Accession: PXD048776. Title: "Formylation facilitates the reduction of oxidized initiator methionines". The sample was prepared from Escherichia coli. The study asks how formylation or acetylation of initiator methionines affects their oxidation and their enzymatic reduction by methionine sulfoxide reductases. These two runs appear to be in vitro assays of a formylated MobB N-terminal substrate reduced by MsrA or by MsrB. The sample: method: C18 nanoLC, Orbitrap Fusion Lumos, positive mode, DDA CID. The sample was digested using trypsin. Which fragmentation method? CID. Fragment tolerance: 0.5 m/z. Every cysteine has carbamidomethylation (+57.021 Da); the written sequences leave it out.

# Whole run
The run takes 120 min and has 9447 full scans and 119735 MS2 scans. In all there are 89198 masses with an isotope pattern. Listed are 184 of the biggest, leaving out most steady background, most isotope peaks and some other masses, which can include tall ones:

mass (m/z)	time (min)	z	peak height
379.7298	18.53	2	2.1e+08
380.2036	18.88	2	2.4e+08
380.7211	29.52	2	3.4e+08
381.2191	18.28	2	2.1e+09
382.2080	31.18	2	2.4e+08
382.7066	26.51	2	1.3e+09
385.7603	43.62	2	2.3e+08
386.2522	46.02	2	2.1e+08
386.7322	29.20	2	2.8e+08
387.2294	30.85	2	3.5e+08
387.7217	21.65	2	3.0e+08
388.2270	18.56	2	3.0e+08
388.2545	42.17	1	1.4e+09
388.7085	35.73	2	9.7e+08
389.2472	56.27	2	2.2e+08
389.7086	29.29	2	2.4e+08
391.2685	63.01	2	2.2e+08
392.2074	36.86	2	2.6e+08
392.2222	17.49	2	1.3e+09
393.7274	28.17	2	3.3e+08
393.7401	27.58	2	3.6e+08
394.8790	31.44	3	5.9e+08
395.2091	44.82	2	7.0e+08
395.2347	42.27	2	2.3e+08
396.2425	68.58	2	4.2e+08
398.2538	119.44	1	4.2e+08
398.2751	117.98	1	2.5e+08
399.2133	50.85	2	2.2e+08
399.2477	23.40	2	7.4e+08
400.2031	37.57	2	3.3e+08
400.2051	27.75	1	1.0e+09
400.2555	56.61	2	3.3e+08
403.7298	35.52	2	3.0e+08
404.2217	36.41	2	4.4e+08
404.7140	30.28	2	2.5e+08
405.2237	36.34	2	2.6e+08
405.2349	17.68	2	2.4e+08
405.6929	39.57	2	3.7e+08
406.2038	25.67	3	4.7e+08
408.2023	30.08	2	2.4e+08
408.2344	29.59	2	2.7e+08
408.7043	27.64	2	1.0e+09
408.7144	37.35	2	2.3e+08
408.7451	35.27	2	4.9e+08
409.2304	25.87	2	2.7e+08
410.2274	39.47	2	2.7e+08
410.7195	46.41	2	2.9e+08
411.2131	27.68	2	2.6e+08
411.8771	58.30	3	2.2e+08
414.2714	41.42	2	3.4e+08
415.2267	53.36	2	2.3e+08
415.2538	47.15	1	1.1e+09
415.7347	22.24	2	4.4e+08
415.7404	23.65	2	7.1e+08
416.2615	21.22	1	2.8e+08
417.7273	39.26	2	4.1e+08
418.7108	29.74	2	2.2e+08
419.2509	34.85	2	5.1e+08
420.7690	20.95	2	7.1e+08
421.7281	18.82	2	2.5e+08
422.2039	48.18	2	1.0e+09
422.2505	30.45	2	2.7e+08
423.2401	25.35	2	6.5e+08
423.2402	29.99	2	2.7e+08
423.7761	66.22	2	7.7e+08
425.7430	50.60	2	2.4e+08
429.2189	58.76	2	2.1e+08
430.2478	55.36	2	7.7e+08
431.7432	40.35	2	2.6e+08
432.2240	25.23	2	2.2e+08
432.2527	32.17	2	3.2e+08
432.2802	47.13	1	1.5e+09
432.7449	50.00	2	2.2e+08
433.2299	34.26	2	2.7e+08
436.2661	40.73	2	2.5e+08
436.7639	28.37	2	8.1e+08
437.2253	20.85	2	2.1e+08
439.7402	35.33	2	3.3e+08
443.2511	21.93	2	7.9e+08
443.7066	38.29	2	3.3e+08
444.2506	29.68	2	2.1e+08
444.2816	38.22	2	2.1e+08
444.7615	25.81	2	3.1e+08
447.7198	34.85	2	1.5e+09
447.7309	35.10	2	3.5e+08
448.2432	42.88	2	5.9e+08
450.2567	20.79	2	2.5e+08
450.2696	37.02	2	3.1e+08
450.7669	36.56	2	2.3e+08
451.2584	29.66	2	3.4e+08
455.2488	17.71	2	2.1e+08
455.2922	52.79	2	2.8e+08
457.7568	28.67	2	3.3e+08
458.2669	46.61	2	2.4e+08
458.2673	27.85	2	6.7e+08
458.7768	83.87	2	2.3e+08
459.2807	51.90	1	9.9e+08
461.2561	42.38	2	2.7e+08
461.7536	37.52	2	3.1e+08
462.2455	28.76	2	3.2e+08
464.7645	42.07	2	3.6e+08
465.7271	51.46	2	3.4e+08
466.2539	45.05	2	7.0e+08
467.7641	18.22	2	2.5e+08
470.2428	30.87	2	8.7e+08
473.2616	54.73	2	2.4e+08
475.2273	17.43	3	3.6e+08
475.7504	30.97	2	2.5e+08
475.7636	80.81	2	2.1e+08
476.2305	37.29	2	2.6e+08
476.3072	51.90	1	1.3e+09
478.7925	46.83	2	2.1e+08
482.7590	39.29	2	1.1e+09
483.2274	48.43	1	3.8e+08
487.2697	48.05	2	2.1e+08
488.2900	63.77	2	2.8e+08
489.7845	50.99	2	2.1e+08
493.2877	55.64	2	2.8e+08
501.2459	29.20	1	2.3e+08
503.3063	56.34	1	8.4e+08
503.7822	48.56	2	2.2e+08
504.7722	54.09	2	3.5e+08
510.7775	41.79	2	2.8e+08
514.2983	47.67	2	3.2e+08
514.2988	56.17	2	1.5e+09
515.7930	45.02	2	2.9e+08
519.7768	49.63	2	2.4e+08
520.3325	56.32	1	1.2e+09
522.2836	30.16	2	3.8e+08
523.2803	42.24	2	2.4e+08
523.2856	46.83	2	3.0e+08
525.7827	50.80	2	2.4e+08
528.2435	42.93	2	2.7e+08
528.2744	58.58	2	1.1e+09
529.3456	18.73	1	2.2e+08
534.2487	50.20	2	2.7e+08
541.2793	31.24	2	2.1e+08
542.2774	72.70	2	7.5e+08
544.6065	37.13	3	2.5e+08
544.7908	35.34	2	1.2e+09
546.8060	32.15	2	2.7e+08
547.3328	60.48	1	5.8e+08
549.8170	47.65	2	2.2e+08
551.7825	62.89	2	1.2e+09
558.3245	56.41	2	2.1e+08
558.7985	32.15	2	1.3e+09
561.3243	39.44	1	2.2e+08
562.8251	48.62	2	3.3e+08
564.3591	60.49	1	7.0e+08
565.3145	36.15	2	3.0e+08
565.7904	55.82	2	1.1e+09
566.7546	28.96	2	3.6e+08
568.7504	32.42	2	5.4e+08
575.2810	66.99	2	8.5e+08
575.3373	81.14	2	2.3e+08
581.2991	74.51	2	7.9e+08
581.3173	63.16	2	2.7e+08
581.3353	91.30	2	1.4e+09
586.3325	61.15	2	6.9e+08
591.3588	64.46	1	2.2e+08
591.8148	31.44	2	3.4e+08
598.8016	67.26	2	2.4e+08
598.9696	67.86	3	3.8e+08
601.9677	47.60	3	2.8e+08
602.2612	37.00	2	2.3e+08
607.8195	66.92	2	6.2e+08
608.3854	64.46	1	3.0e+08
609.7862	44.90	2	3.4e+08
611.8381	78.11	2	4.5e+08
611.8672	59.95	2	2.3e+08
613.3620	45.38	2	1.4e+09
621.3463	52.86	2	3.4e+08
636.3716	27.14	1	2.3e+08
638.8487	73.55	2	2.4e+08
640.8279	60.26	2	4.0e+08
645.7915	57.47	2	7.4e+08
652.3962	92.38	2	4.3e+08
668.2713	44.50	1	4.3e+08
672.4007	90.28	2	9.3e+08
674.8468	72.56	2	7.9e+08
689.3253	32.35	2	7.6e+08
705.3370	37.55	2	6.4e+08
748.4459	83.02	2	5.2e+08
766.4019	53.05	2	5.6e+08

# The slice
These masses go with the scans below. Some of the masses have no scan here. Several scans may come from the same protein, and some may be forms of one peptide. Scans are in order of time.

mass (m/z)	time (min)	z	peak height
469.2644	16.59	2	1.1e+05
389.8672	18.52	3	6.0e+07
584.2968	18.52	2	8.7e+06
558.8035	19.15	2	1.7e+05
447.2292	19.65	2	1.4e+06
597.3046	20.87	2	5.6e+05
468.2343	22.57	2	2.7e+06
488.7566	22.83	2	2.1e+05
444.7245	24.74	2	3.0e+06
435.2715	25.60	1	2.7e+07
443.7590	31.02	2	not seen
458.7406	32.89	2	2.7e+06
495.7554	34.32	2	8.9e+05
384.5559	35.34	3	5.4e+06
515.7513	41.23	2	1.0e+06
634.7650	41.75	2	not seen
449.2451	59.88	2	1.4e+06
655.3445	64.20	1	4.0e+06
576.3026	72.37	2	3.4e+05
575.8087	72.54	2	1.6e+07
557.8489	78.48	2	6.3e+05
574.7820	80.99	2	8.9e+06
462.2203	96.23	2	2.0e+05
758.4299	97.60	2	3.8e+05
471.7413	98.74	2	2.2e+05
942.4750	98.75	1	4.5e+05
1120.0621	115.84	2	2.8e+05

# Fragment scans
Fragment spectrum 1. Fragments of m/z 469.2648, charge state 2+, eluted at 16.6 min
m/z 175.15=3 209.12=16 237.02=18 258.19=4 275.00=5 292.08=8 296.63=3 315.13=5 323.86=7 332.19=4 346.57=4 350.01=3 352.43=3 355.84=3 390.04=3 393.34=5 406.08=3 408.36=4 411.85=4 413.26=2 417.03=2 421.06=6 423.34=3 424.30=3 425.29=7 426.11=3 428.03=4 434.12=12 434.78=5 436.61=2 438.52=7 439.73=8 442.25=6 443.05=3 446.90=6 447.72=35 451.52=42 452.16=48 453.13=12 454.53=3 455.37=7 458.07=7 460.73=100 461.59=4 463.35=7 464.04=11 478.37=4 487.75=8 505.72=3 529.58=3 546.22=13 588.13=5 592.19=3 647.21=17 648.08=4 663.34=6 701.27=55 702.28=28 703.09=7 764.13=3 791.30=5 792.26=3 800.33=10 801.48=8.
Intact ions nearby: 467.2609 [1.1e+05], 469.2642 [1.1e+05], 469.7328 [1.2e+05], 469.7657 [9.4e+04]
Annotated peaks: 275.00 -> y2, 588.13 -> y5, 701.27 -> y6, 800.33 -> y7, 237.02 -> b2, 350.01 -> b3, 464.04 -> b4, 592.19 -> b5, 663.34 -> b6, 791.30 -> b7, 209.12 -> a2, 702.28 -> y6 isotope, 792.26 -> b7 isotope
Sequences that fit:
#1 HVINQAQK (0.99)
Protein: Periplasmic pH-dependent serine endoprotease DegQ (degQ, P39099)

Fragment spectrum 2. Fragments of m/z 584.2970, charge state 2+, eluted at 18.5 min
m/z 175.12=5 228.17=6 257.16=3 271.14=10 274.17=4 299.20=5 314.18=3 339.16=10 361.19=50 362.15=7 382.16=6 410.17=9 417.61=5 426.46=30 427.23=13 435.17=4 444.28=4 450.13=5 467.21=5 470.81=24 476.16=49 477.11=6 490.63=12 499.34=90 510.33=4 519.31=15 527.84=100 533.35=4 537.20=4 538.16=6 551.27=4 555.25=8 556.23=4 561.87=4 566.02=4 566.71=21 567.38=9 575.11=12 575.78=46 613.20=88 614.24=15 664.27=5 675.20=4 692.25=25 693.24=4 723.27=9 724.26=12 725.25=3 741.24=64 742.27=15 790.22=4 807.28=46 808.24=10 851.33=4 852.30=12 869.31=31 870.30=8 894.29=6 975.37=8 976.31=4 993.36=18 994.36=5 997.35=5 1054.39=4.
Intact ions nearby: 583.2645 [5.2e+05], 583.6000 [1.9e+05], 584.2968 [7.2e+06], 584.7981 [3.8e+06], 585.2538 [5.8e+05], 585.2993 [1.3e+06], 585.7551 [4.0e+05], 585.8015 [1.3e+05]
Annotated peaks: 175.12 -> y1, 274.17 -> y2, 361.19 -> y3, 476.16 -> y4, 613.20 -> y5, 741.24 -> y6, 869.31 -> y7, 435.17 -> y7++, 470.81 -> y8++, 997.35 -> y9, 499.34 -> y9++, 1054.39 -> y10, 527.84 -> y10++, 228.17 -> b3, 299.20 -> b4, 555.25 -> b6, 692.25 -> b7, 807.28 -> b8, 894.29 -> b9, 993.36 -> b10, 257.16 -> y2-NH3, 723.27 -> y6-H2O, 724.26 -> y6-NH3, 851.33 -> y7-H2O, 852.30 -> y7-NH3, 410.17 -> b5-NH3, 537.20 -> b6-H2O, 538.16 -> b6-NH3, 675.20 -> b7-NH3, 790.22 -> b8-NH3, 975.37 -> b10-H2O, 271.14 -> a4, 664.27 -> a7, 575.11 -> parent-H2O++, 362.15 -> y3 isotope, 477.11 -> y4 isotope, 556.23 -> b6 isotope, 614.24 -> y5 isotope, 693.24 -> b7 isotope, 725.25 -> y6-NH3 isotope, 742.27 -> y6 isotope, 808.24 -> b8 isotope, 870.30 -> y7 isotope, 994.36 -> b10 isotope
Sequences that fit:
#1 LGGAQQHDSVR (0.99)
Protein: Outer membrane protein W (ompW, P0A915)

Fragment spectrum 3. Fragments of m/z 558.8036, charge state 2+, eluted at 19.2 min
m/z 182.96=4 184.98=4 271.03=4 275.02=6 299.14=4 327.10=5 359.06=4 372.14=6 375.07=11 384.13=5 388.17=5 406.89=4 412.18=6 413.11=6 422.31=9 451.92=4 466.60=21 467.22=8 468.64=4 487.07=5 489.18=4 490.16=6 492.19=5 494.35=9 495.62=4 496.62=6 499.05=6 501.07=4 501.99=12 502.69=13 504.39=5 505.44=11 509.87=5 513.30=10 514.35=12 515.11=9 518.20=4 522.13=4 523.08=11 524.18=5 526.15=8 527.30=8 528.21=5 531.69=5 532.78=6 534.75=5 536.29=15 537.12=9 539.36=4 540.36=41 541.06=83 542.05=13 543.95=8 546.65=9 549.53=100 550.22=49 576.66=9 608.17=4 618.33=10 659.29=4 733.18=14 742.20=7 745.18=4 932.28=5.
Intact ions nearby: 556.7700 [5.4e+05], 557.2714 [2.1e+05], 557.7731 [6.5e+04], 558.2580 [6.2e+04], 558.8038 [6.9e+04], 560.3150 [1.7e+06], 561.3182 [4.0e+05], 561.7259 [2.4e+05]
Annotated peaks: 375.07 -> y3, 490.16 -> y4, 618.33 -> y5, 733.18 -> y6, 932.28 -> y8, 466.60 -> y8++, 501.99 -> y9++, 184.98 -> b2, 384.13 -> b4, 499.05 -> b5, 742.20 -> b7, 422.31 -> y7-H2O++, 549.53 -> parent-H2O++
Sequences that fit:
#1 LAAQDKDVTR (0.99)
Protein: Penicillin-insensitive murein endopeptidase (mepA, Q8XCQ5)

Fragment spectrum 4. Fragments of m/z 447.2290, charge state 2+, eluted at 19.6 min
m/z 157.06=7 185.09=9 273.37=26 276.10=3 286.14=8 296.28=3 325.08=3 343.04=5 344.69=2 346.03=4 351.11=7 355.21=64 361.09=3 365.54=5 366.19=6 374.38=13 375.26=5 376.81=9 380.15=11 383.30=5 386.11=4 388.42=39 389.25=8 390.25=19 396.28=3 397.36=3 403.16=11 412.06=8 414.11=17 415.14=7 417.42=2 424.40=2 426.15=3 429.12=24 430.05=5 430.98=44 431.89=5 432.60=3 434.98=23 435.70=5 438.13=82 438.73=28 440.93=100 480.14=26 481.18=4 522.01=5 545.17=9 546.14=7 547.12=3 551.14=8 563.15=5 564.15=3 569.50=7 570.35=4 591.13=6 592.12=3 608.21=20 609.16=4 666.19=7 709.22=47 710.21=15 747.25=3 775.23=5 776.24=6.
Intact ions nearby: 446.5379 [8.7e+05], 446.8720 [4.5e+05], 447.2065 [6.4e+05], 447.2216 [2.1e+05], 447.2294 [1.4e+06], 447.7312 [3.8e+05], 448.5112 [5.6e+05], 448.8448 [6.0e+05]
Annotated peaks: 276.10 -> y2, 480.14 -> y4, 551.14 -> y5, 608.21 -> y6, 709.22 -> y7, 355.21 -> y7++, 185.09 -> b2, 286.14 -> b3, 343.04 -> b4, 414.11 -> b5, 591.13 -> y6-NH3, 325.08 -> b4-H2O, 438.13 -> parent-H2O++, 481.18 -> y4 isotope, 609.16 -> y6 isotope, 710.21 -> y7 isotope
Sequences that fit:
#1 AITGAGM[+15.9949]TR (0.99)
Protein: Broad specificity amino-acid racemase YgeA (ygeA, P03813)

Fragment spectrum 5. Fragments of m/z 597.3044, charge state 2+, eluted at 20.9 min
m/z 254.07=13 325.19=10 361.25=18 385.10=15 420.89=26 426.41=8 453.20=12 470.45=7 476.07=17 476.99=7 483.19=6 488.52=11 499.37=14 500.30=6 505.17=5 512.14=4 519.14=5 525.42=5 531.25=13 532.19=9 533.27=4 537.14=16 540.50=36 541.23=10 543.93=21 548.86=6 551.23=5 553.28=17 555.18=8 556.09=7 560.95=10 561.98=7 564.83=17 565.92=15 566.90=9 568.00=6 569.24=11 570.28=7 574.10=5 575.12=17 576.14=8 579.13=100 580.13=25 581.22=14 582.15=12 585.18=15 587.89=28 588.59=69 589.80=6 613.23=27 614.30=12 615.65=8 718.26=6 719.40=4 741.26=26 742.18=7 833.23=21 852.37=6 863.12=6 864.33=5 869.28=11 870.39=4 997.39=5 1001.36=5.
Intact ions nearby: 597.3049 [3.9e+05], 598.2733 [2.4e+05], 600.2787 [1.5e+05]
Relative to scan 2, the neutral mass is about 26.01 Da heavier. The peaks in common include that scan's y3, y4, y5, y6, y7, y9 and y9++. Moved by the same mass: that scan's b3 to 254.07, b4 to 325.19, b7 to 718.26, b8 to 833.23.
Annotated peaks: 361.25 -> y3, 476.07 -> y4, 613.23 -> y5, 741.26 -> y6, 869.28 -> y7, 997.39 -> y9, 499.37 -> y9++, 254.07 -> b3, 325.19 -> b4, 453.20 -> b5, 718.26 -> b7, 833.23 -> b8, 852.37 -> y7-NH3, 1001.36 -> b10-H2O, 553.28 -> a6, 588.59 -> parent-H2O++, 476.99 -> y4 isotope, 614.30 -> y5 isotope, 742.18 -> y6 isotope, 870.39 -> y7 isotope
Sequences that fit:
#1 [+26.0157]-LGGAQQHDSVR (0.80)
Protein: Outer membrane protein W (ompW, P0A915), if the peptide is right

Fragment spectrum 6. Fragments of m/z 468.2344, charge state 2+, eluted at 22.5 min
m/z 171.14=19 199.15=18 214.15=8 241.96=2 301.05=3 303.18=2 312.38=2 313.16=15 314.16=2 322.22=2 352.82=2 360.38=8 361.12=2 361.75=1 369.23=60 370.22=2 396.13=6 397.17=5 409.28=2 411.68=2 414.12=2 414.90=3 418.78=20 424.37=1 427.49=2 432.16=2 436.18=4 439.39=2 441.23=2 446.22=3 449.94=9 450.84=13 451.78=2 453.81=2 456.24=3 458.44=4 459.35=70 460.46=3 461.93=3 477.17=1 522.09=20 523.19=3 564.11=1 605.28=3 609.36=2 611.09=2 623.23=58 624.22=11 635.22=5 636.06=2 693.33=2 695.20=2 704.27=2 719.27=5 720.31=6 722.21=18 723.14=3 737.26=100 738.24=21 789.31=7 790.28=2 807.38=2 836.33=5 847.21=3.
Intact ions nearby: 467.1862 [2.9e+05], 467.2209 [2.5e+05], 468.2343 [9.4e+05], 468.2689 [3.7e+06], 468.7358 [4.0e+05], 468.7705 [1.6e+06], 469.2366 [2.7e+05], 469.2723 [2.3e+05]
Annotated peaks: 522.09 -> y4, 635.22 -> y5, 722.21 -> y6, 836.33 -> y7, 418.78 -> y7++, 214.15 -> b2, 301.05 -> b3, 414.12 -> b4, 704.27 -> y6-H2O, 396.13 -> b4-H2O, 459.35 -> parent-H2O++, 523.19 -> y4 isotope, 636.06 -> y5 isotope, 723.14 -> y6 isotope
Sequences that fit:
#1 VNSIAEM[+15.9949]R (0.99)
Protein: Periplasmic pH-dependent serine endoprotease DegQ (degQ, P39099)

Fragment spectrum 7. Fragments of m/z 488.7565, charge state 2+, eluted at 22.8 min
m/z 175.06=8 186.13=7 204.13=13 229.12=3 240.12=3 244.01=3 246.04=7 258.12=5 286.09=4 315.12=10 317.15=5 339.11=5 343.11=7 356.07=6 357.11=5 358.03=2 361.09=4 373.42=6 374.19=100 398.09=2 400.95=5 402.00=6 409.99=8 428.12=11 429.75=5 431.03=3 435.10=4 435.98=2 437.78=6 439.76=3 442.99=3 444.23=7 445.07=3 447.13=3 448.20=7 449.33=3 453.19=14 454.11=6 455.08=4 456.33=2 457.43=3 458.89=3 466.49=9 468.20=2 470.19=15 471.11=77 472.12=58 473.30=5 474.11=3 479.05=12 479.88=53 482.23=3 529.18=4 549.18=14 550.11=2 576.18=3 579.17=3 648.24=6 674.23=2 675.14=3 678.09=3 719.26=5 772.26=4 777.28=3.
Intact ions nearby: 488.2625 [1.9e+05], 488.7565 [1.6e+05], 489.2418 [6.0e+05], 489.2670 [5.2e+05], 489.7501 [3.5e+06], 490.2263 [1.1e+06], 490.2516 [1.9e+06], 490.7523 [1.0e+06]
Annotated peaks: 175.06 -> y1, 246.04 -> y2, 361.09 -> y3, 448.20 -> y4, 549.18 -> y5, 648.24 -> y6, 719.26 -> y7, 258.12 -> b3, 428.12 -> b5, 529.18 -> b6, 343.11 -> y3-H2O, 240.12 -> b3-H2O, 479.88 -> parent-H2O++, 449.33 -> y4 isotope, 550.11 -> y5 isotope
Sequences that fit:
#1 GTVAVTSDAR (0.99)
Protein: Sensor histidine kinase CusS (cusS, P77485)

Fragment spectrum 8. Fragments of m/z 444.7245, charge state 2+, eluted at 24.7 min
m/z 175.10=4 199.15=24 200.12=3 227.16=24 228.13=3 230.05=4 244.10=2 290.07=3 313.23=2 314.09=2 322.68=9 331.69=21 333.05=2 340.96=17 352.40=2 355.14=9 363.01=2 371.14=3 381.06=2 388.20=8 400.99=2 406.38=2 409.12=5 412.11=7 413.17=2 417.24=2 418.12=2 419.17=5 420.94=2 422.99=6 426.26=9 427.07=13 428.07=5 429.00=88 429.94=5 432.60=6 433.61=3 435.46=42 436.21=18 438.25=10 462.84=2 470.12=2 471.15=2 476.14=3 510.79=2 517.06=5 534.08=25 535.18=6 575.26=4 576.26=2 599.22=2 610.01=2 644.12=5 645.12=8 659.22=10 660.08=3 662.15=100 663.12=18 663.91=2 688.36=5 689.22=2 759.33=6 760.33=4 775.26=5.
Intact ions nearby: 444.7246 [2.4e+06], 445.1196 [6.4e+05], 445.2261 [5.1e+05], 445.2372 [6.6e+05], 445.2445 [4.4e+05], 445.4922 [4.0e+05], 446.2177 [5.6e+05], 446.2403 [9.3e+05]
Annotated peaks: 175.10 -> y1, 290.07 -> y2, 419.17 -> y3, 534.08 -> y4, 662.15 -> y5, 331.69 -> y5++, 775.26 -> y6, 227.16 -> b2, 355.14 -> b3, 470.12 -> b4, 599.22 -> b5, 400.99 -> y3-H2O, 517.06 -> y4-NH3, 644.12 -> y5-H2O, 645.12 -> y5-NH3, 322.68 -> y5-H2O++, 199.15 -> a2, 435.46 -> parent-H2O++, 535.18 -> y4 isotope, 663.12 -> y5 isotope
Sequences that fit:
#1 LLQDEDR (0.99)
Protein: Glycine betaine/proline betaine transport system ATP-binding protein ProV (proV, P14175)

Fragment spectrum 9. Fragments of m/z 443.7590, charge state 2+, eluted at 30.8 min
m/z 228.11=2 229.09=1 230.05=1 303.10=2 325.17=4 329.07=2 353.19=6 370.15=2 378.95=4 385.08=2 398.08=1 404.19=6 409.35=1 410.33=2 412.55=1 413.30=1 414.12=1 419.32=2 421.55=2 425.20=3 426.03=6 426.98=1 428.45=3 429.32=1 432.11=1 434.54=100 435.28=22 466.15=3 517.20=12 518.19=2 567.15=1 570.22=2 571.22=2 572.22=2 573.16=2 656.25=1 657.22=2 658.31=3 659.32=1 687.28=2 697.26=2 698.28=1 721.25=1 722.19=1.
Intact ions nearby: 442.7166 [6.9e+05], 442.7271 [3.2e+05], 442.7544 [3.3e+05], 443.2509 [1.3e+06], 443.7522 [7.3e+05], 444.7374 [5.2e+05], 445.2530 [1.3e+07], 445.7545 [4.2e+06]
Annotated peaks: 404.19 -> y4, 517.20 -> y5, 353.19 -> b4-NH3, 466.15 -> b5-NH3, 434.54 -> parent-H2O++, 518.19 -> y5 isotope
Sequences that fit:
#1 QAGIITGAR (0.95)
Protein: Regulatory protein AsnC (asnC, P0ACI8)

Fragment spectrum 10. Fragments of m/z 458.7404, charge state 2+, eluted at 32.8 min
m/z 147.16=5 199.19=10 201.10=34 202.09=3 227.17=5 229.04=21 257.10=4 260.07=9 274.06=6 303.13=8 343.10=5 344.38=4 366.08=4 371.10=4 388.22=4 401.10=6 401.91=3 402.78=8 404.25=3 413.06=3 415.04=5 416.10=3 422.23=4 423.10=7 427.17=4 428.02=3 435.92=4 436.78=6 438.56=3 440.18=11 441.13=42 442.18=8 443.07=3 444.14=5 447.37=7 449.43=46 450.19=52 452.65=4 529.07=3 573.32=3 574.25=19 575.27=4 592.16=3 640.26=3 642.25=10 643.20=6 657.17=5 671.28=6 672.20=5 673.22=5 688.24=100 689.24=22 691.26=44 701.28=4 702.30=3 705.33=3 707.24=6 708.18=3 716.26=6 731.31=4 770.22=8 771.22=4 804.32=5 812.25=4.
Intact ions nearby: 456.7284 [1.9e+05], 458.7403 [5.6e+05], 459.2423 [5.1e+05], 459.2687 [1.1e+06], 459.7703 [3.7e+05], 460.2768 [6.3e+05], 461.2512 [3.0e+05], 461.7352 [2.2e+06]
Annotated peaks: 260.07 -> y2, 388.22 -> y3, 574.25 -> y5, 688.24 -> y6, 229.04 -> b2, 343.10 -> b3, 529.07 -> b5, 657.17 -> b6, 770.22 -> b7, 371.10 -> y3-NH3, 440.18 -> b4-H2O, 201.10 -> a2, 449.43 -> parent-H2O++, 575.27 -> y5 isotope, 689.24 -> y6 isotope, 771.22 -> b7 isotope
Sequences that fit:
#1 DLNDAQLK (0.99)
Protein: Flagellar M-ring protein (fliF, P25798)

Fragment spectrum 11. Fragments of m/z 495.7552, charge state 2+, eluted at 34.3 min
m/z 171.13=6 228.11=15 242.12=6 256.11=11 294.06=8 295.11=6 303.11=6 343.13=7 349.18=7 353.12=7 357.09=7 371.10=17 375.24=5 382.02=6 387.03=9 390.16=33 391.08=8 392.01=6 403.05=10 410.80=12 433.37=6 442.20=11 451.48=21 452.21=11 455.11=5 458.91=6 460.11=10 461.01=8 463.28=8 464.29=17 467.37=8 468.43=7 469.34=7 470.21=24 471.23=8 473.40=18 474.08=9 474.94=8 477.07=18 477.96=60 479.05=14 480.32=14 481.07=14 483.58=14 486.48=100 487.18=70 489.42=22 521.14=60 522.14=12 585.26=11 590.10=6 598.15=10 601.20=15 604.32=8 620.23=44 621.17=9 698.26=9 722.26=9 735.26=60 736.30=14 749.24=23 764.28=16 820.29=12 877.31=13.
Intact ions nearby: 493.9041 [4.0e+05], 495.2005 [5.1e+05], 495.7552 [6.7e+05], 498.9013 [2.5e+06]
Annotated peaks: 303.11 -> y2, 390.16 -> y3, 521.14 -> y4, 620.23 -> y5, 749.24 -> y6, 375.24 -> y6++, 820.29 -> y7, 410.80 -> y7++, 877.31 -> y8, 171.13 -> b2, 242.12 -> b3, 371.10 -> b4, 470.21 -> b5, 601.20 -> b6, 353.12 -> b4-H2O, 452.21 -> b5-H2O, 343.13 -> a4, 442.20 -> a5, 486.48 -> parent-H2O++, 391.08 -> y3 isotope, 471.23 -> b5 isotope, 522.14 -> y4 isotope, 621.17 -> y5 isotope
Sequences that fit:
#1 LGAEVMSQR (0.99)
Protein: Flagellar M-ring protein (fliF, P25798)

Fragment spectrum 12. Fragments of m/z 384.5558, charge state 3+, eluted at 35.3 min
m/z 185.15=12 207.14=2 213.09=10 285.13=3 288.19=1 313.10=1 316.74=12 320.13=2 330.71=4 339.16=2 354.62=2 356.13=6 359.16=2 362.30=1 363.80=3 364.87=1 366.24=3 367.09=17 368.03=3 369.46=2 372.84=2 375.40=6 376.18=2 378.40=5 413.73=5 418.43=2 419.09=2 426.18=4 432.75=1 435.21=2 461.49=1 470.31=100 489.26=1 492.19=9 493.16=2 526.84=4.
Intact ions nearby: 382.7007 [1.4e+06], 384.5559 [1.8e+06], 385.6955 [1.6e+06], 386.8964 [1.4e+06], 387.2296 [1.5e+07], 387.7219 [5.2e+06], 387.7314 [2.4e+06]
Annotated peaks: 363.80 -> y6++, 426.18 -> b4
Sequences that fit:
#1 LPNTPQVNLR (0.30)
Protein: diguanylate cyclase (yaiC, A0A9Q6ZL09), if the peptide is right

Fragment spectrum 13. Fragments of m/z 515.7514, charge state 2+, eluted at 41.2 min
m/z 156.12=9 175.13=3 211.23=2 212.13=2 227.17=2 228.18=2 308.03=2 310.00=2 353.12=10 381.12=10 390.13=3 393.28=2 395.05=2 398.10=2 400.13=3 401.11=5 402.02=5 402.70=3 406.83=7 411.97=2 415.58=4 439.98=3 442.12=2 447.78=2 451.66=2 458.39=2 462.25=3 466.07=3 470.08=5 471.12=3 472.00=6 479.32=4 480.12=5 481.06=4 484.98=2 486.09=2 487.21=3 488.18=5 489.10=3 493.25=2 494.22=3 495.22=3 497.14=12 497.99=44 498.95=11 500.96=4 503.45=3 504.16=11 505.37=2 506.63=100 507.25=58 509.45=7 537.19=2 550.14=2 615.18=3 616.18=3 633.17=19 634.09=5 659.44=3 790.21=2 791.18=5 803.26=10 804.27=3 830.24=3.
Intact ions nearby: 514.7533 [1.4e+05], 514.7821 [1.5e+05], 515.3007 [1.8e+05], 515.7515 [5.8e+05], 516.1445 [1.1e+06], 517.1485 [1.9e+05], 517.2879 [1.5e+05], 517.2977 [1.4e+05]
Annotated peaks: 156.12 -> y1, 227.17 -> y2, 390.13 -> y3, 504.16 -> y4, 633.17 -> y5, 803.26 -> y7, 398.10 -> b4, 487.21 -> y4-NH3, 615.18 -> y5-H2O, 381.12 -> b4-NH3, 506.63 -> parent-H2O++, 634.09 -> y5 isotope
Sequences that fit:
#1 QVGLENYAH (0.99)
Protein: Glycine betaine/proline betaine transport system ATP-binding protein ProV (proV, P14175)

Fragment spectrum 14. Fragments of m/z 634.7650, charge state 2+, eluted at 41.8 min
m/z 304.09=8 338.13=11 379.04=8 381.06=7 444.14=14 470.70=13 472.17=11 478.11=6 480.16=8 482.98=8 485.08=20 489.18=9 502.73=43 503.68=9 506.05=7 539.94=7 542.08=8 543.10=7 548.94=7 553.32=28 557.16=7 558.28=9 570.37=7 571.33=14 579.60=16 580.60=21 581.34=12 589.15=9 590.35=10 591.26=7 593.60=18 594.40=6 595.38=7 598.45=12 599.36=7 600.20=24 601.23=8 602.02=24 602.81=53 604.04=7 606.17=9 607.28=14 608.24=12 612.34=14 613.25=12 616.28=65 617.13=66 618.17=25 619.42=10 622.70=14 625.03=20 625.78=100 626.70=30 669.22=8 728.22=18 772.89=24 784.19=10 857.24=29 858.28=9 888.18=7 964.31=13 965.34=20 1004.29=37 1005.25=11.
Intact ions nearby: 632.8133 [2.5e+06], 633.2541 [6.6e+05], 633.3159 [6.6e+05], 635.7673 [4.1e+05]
Annotated peaks: 338.13 -> y2, 485.08 -> y3, 600.20 -> y4, 728.22 -> y5, 857.24 -> y6, 1004.29 -> y7, 502.73 -> y7++, 553.32 -> y8++, 669.22 -> b5, 784.19 -> b6, 625.78 -> parent-H2O++, 601.23 -> y4 isotope, 858.28 -> y6 isotope, 1005.25 -> y7 isotope
Sequences that fit:
#1 YTM[+15.9949]EQDFYR (0.99)
Protein: Broad specificity amino-acid racemase YgeA (ygeA, P03813)

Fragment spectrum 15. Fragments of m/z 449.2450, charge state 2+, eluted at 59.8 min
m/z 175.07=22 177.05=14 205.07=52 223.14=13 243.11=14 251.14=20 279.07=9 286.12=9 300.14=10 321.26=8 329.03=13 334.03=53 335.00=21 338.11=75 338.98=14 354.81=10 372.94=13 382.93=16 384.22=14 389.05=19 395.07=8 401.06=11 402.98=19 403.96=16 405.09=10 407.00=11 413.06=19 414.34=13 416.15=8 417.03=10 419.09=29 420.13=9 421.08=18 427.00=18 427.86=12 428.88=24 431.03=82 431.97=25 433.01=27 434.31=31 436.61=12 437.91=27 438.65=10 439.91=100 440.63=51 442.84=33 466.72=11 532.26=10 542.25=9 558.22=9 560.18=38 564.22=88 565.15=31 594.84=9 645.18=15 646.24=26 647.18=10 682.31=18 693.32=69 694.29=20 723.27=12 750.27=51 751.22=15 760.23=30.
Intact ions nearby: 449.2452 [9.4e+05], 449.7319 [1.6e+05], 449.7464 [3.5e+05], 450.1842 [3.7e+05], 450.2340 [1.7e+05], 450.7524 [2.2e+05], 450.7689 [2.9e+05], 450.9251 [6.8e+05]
Annotated peaks: 175.07 -> y1, 338.11 -> y2, 564.22 -> y4, 693.32 -> y5, 750.27 -> y6, 205.07 -> b2, 334.03 -> b3, 560.18 -> b5, 723.27 -> b6, 542.25 -> b5-H2O, 177.05 -> a2, 439.91 -> parent-H2O++, 565.15 -> y4 isotope, 694.29 -> y5 isotope, 751.22 -> y6 isotope
Sequences that fit:
#1 FGELIYR (0.95)
Protein: Probable Ni/Fe-hydrogenase 2 b-type cytochrome subunit (hybB, P37180)

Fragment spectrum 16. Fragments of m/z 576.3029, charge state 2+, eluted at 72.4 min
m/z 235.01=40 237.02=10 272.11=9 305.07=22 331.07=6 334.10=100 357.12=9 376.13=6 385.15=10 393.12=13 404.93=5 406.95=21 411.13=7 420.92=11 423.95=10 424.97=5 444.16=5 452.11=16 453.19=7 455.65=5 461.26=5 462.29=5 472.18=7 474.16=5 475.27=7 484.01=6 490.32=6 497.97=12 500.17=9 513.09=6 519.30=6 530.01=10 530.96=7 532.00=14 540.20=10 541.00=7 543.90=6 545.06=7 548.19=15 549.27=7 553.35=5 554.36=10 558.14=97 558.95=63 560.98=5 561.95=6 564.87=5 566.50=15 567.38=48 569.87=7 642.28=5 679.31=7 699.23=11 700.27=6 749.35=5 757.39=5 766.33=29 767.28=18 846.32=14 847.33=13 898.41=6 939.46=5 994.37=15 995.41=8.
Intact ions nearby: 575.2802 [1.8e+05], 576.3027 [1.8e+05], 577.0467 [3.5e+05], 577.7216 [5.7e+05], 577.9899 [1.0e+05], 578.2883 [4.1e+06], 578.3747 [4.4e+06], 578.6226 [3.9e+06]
Annotated peaks: 305.07 -> y3, 452.11 -> y4, 767.28 -> y7, 995.41 -> y9, 548.19 -> y10++, 272.11 -> b3, 385.15 -> b4, 472.18 -> b5, 700.27 -> b7, 847.33 -> b8, 749.35 -> y7-H2O, 357.12 -> a4, 444.16 -> a5, 567.38 -> parent-H2O++
Sequences that fit:
#1 GVDISQ[+0.9840]VFSAK (0.60)
#2 GVDISQVFSAK selected as M+1 (0.35)
A deamidated peptide is hard to tell from a heavier isotope of the unmodified one.
Protein: Glycine betaine/proline betaine transport system ATP-binding protein ProV (proV, P14175)

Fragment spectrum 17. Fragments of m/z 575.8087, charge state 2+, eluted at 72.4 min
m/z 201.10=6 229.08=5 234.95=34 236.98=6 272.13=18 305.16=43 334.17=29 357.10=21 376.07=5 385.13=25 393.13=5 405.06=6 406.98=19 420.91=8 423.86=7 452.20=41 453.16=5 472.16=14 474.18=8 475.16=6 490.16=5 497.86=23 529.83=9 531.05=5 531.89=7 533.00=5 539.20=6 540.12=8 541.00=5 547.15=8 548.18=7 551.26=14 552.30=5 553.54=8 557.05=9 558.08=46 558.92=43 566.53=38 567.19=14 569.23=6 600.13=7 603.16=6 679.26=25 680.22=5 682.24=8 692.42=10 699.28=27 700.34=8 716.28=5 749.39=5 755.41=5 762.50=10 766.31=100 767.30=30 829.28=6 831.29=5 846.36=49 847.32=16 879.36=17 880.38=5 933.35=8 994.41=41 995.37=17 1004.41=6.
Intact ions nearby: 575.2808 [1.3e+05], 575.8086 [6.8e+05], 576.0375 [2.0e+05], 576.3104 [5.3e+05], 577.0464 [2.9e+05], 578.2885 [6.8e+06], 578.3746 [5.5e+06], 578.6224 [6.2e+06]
Annotated peaks: 305.16 -> y3, 452.20 -> y4, 551.26 -> y5, 679.26 -> y6, 766.31 -> y7, 879.36 -> y8, 994.41 -> y9, 497.86 -> y9++, 272.13 -> b3, 385.13 -> b4, 472.16 -> b5, 600.13 -> b6, 699.28 -> b7, 846.36 -> b8, 933.35 -> b9, 1004.41 -> b10, 201.10 -> y2-NH3, 749.39 -> y7-NH3, 682.24 -> b7-NH3, 829.28 -> b8-NH3, 357.10 -> a4, 566.53 -> parent-H2O++, 453.16 -> y4 isotope, 552.30 -> y5 isotope, 680.22 -> y6 isotope, 700.34 -> b7 isotope, 767.30 -> y7 isotope, 847.32 -> b8 isotope, 880.38 -> y8 isotope, 995.37 -> y9 isotope
Sequences that fit:
#1 GVDISQVFSAK (0.99)
Protein: Glycine betaine/proline betaine transport system ATP-binding protein ProV (proV, P14175)

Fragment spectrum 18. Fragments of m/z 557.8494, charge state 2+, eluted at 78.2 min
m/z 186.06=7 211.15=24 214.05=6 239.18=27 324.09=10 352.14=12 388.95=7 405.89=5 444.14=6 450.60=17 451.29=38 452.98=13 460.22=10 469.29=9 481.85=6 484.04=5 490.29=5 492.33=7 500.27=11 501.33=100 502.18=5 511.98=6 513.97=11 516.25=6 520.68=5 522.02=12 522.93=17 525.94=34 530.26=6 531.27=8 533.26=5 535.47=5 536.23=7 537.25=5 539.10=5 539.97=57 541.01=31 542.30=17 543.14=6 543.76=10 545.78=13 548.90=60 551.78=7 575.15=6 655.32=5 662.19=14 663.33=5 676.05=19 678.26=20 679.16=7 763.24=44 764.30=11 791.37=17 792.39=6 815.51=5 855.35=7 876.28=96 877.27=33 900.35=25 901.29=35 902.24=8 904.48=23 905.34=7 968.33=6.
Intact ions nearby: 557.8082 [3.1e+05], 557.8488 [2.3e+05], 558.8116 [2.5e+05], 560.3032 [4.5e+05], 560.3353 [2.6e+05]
Annotated peaks: 460.22 -> y4, 531.27 -> y5, 678.26 -> y6, 791.37 -> y7, 904.48 -> y8, 452.98 -> y8++, 501.33 -> y9++, 211.15 -> b2, 324.09 -> b3, 655.32 -> b6, 855.35 -> b8, 968.33 -> b9, 548.90 -> parent-H2O++, 679.16 -> y6 isotope, 792.39 -> y7 isotope, 905.34 -> y8 isotope
Sequences that fit:
#1 LPLLM[+15.9949]ATVLK (0.99)
Protein: NADPH-dependent curcumin reductase (curA, P76113)

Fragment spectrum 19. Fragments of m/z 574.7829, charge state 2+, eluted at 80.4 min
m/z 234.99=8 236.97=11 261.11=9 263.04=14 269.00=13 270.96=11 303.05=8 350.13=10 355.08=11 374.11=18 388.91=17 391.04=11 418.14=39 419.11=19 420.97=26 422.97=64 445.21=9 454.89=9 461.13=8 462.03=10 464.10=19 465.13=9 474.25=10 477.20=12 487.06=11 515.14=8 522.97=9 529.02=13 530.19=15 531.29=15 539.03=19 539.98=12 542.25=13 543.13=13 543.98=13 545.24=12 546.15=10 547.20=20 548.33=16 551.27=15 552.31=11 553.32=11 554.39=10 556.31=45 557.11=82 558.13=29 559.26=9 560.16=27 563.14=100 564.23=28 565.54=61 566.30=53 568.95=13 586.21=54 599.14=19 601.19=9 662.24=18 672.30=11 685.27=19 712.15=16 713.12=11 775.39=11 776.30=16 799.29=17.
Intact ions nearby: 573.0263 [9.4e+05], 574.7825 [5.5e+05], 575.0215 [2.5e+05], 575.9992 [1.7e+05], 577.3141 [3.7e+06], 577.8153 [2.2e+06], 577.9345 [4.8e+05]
Annotated peaks: 263.04 -> y2, 350.13 -> y3, 464.10 -> y4, 563.14 -> y5, 662.24 -> y6, 776.30 -> y7, 487.06 -> b5, 586.21 -> b6, 685.27 -> b7, 799.29 -> b8, 355.08 -> b4-H2O, 565.54 -> parent-H2O++, 564.23 -> y5 isotope
Sequences that fit:
#1 GDSLNVVNSPF (0.99)
Protein: Flagellar M-ring protein (fliF, P25798)

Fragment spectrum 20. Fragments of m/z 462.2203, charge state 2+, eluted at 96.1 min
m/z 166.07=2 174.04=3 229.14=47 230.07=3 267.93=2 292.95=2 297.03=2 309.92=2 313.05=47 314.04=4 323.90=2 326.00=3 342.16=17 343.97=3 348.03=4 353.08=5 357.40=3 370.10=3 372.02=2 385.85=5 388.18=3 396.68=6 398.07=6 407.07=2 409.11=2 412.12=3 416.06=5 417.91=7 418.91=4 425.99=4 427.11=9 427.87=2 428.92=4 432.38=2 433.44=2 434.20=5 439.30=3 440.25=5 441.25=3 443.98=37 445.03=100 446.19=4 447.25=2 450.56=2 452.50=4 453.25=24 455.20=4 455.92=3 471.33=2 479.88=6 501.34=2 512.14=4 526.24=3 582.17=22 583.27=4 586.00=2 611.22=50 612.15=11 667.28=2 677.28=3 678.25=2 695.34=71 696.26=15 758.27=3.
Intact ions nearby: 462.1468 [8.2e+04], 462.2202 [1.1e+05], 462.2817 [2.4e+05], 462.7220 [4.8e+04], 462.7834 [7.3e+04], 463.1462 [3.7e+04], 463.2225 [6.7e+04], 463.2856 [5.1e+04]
Annotated peaks: 166.07 -> y1, 313.05 -> y2, 412.12 -> y3, 695.34 -> y5, 229.14 -> b2, 326.00 -> b3, 512.14 -> b4, 611.22 -> b5, 758.27 -> b6, 453.25 -> parent-H2O++, 612.15 -> b5 isotope, 696.26 -> y5 isotope
Sequences that fit:
#1 LDPWVFM[+15.9949] (0.95)
Protein: Outer membrane protein W (ompW, P0A915)

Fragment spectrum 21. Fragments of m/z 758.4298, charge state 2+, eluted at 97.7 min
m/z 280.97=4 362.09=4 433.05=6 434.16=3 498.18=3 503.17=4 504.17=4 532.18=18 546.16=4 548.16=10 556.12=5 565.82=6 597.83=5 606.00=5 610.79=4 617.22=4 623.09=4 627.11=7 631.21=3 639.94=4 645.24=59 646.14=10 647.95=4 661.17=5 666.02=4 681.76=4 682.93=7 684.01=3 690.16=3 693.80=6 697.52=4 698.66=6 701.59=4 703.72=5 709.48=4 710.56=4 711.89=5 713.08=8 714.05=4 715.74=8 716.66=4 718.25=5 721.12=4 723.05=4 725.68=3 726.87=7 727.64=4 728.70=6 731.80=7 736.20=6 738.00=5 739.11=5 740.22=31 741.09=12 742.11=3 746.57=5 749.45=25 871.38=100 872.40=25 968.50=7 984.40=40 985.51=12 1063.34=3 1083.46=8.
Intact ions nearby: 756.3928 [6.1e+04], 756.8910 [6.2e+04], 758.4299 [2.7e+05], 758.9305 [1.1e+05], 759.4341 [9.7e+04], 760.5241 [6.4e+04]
Annotated peaks: 434.16 -> y4, 548.16 -> y5, 661.17 -> y6, 871.38 -> y8, 984.40 -> y9, 1083.46 -> y10, 362.09 -> b3, 433.05 -> b4, 532.18 -> b5, 645.24 -> b6, 968.50 -> b9, 617.22 -> a6, 749.45 -> parent-H2O++, 646.14 -> b6 isotope, 872.40 -> y8 isotope, 985.51 -> y9 isotope
Sequences that fit:
#1 VFDAVLPLLNTSAR (0.99)
Protein: NADPH-dependent curcumin reductase (curA, P76113)

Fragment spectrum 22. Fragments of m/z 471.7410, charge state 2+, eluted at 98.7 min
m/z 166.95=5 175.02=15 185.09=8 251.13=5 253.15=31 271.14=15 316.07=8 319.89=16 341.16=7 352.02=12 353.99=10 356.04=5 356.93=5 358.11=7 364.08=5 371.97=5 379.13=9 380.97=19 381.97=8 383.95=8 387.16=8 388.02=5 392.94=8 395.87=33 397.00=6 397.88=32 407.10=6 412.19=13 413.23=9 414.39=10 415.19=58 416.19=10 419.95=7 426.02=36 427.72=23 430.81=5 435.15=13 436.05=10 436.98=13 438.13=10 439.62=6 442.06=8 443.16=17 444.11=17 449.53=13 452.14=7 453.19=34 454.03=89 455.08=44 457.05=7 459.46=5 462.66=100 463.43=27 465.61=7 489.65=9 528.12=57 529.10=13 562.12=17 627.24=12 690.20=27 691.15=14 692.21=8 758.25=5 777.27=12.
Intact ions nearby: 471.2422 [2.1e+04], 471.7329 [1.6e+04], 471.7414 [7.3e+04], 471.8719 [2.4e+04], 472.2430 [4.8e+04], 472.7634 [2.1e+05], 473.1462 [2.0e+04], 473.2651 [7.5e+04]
Annotated peaks: 253.15 -> y2, 380.97 -> y3, 528.12 -> y4, 627.24 -> y5, 758.25 -> y6, 185.09 -> b2, 316.07 -> b3, 415.19 -> b4, 562.12 -> b5, 690.20 -> b6, 777.27 -> b7, 364.08 -> y3-NH3, 166.95 -> b2-H2O, 387.16 -> a4, 462.66 -> parent-H2O++, 416.19 -> b4 isotope, 529.10 -> y4 isotope, 691.15 -> b6 isotope
Sequences that fit:
#1 IAMVFQSF (0.99)
Protein: Glycine betaine/proline betaine transport system ATP-binding protein ProV (proV, P14175)

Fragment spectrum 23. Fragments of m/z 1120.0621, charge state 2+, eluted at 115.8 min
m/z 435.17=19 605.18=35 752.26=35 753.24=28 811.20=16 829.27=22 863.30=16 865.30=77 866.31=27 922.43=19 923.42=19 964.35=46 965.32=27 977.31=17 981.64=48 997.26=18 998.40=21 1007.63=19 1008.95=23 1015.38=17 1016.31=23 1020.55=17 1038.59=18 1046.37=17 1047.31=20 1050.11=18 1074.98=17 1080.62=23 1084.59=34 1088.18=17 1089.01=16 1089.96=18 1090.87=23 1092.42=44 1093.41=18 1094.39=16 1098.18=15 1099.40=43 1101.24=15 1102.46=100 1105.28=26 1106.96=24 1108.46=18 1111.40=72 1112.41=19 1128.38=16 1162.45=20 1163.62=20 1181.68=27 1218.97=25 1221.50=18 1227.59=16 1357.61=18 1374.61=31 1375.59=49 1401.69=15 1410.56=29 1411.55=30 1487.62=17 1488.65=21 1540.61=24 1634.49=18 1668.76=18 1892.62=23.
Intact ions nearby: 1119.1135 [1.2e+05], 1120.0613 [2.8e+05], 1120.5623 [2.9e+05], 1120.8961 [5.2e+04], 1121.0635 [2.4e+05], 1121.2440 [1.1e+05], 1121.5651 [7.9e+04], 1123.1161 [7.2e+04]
Annotated peaks: 435.17 -> y5, 605.18 -> y7, 752.26 -> y8, 865.30 -> y9, 964.35 -> y10, 1410.56 -> y14, 1668.76 -> y16, 829.27 -> b8, 1015.38 -> b10, 1128.38 -> b11, 1374.61 -> b13, 1487.62 -> b14, 811.20 -> b8-H2O, 997.26 -> b10-H2O, 866.31 -> y9 isotope, 965.32 -> y10 isotope, 1411.55 -> y14 isotope
Sequences that fit:
#1 DASLAIEEGEIFVIM[+15.9949]GLSGSGK (0.90)
Protein: Glycine betaine/proline betaine transport system ATP-binding protein ProV (proV, P14175)

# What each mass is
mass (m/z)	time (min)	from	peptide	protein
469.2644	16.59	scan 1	HVINQAQK	degQ
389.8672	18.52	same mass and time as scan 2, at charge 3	LGGAQQHDSVR	ompW
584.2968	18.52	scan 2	LGGAQQHDSVR	ompW
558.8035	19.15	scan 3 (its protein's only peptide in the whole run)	LAAQDKDVTR	mepA (rests on one peptide)
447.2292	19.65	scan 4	AITGAGM[+15.9949]TR	ygeA
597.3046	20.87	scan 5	[+26.0157]-LGGAQQHDSVR (uncertain)	ompW, if the peptide is right
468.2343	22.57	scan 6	VNSIAEM[+15.9949]R	degQ
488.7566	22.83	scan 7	GTVAVTSDAR	cusS
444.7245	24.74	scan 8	LLQDEDR	proV
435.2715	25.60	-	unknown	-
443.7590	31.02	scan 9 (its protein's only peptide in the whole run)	QAGIITGAR	asnC (rests on one peptide)
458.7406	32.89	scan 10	DLNDAQLK	fliF
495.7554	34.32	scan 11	LGAEVMSQR	fliF
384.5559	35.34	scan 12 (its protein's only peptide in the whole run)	LPNTPQVNLR (only a guess)	yaiC, if the peptide is right (rests on one peptide)
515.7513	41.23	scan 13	QVGLENYAH	proV
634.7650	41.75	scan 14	YTM[+15.9949]EQDFYR	ygeA
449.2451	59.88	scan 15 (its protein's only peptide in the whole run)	FGELIYR	hybB (rests on one peptide)
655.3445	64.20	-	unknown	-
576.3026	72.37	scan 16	GVDISQ[+0.9840]VFSAK (uncertain)	proV
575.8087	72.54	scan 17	GVDISQVFSAK	proV
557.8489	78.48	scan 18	LPLLM[+15.9949]ATVLK	curA
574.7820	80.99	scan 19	GDSLNVVNSPF	fliF
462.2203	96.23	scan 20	LDPWVFM[+15.9949]	ompW
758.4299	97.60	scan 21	VFDAVLPLLNTSAR	curA
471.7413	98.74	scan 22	IAMVFQSF	proV
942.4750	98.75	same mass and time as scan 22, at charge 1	IAMVFQSF	proV
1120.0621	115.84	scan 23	DASLAIEEGEIFVIM[+15.9949]GLSGSGK	proV

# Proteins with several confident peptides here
- Scans 1 and 6: 2 peptides of Periplasmic pH-dependent serine endoprotease DegQ (degQ, P39099). These scans cover residues 109-116 and 422-429 of its 455 residues.
- Scans 2 and 20: 2 peptides of Outer membrane protein W (ompW, P0A915). These scans cover residues 188-205 of its 212 residues. Scan 5 may belong here too.
- Scans 4 and 14: 2 peptides of Broad specificity amino-acid racemase YgeA (ygeA, P03813). These scans cover residues 111-119 and 127-135 of its 230 residues.
- Scans 8, 13, 16, 17, 22 and 23: 5 peptides of Glycine betaine/proline betaine transport system ATP-binding protein ProV (proV, P14175). These scans cover residues 46-67, 108-115, 151-159, 267-277 and 302-308 of its 400 residues.
- Scans 10, 11 and 19: 3 peptides of Flagellar M-ring protein (fliF, P25798). These scans cover residues 226-233, 419-429 and 519-527 of its 552 residues.
- Scans 18 and 21: 2 peptides of NADPH-dependent curcumin reductase (curA, P76113). These scans cover residues 230-243 and 265-274 of its 345 residues.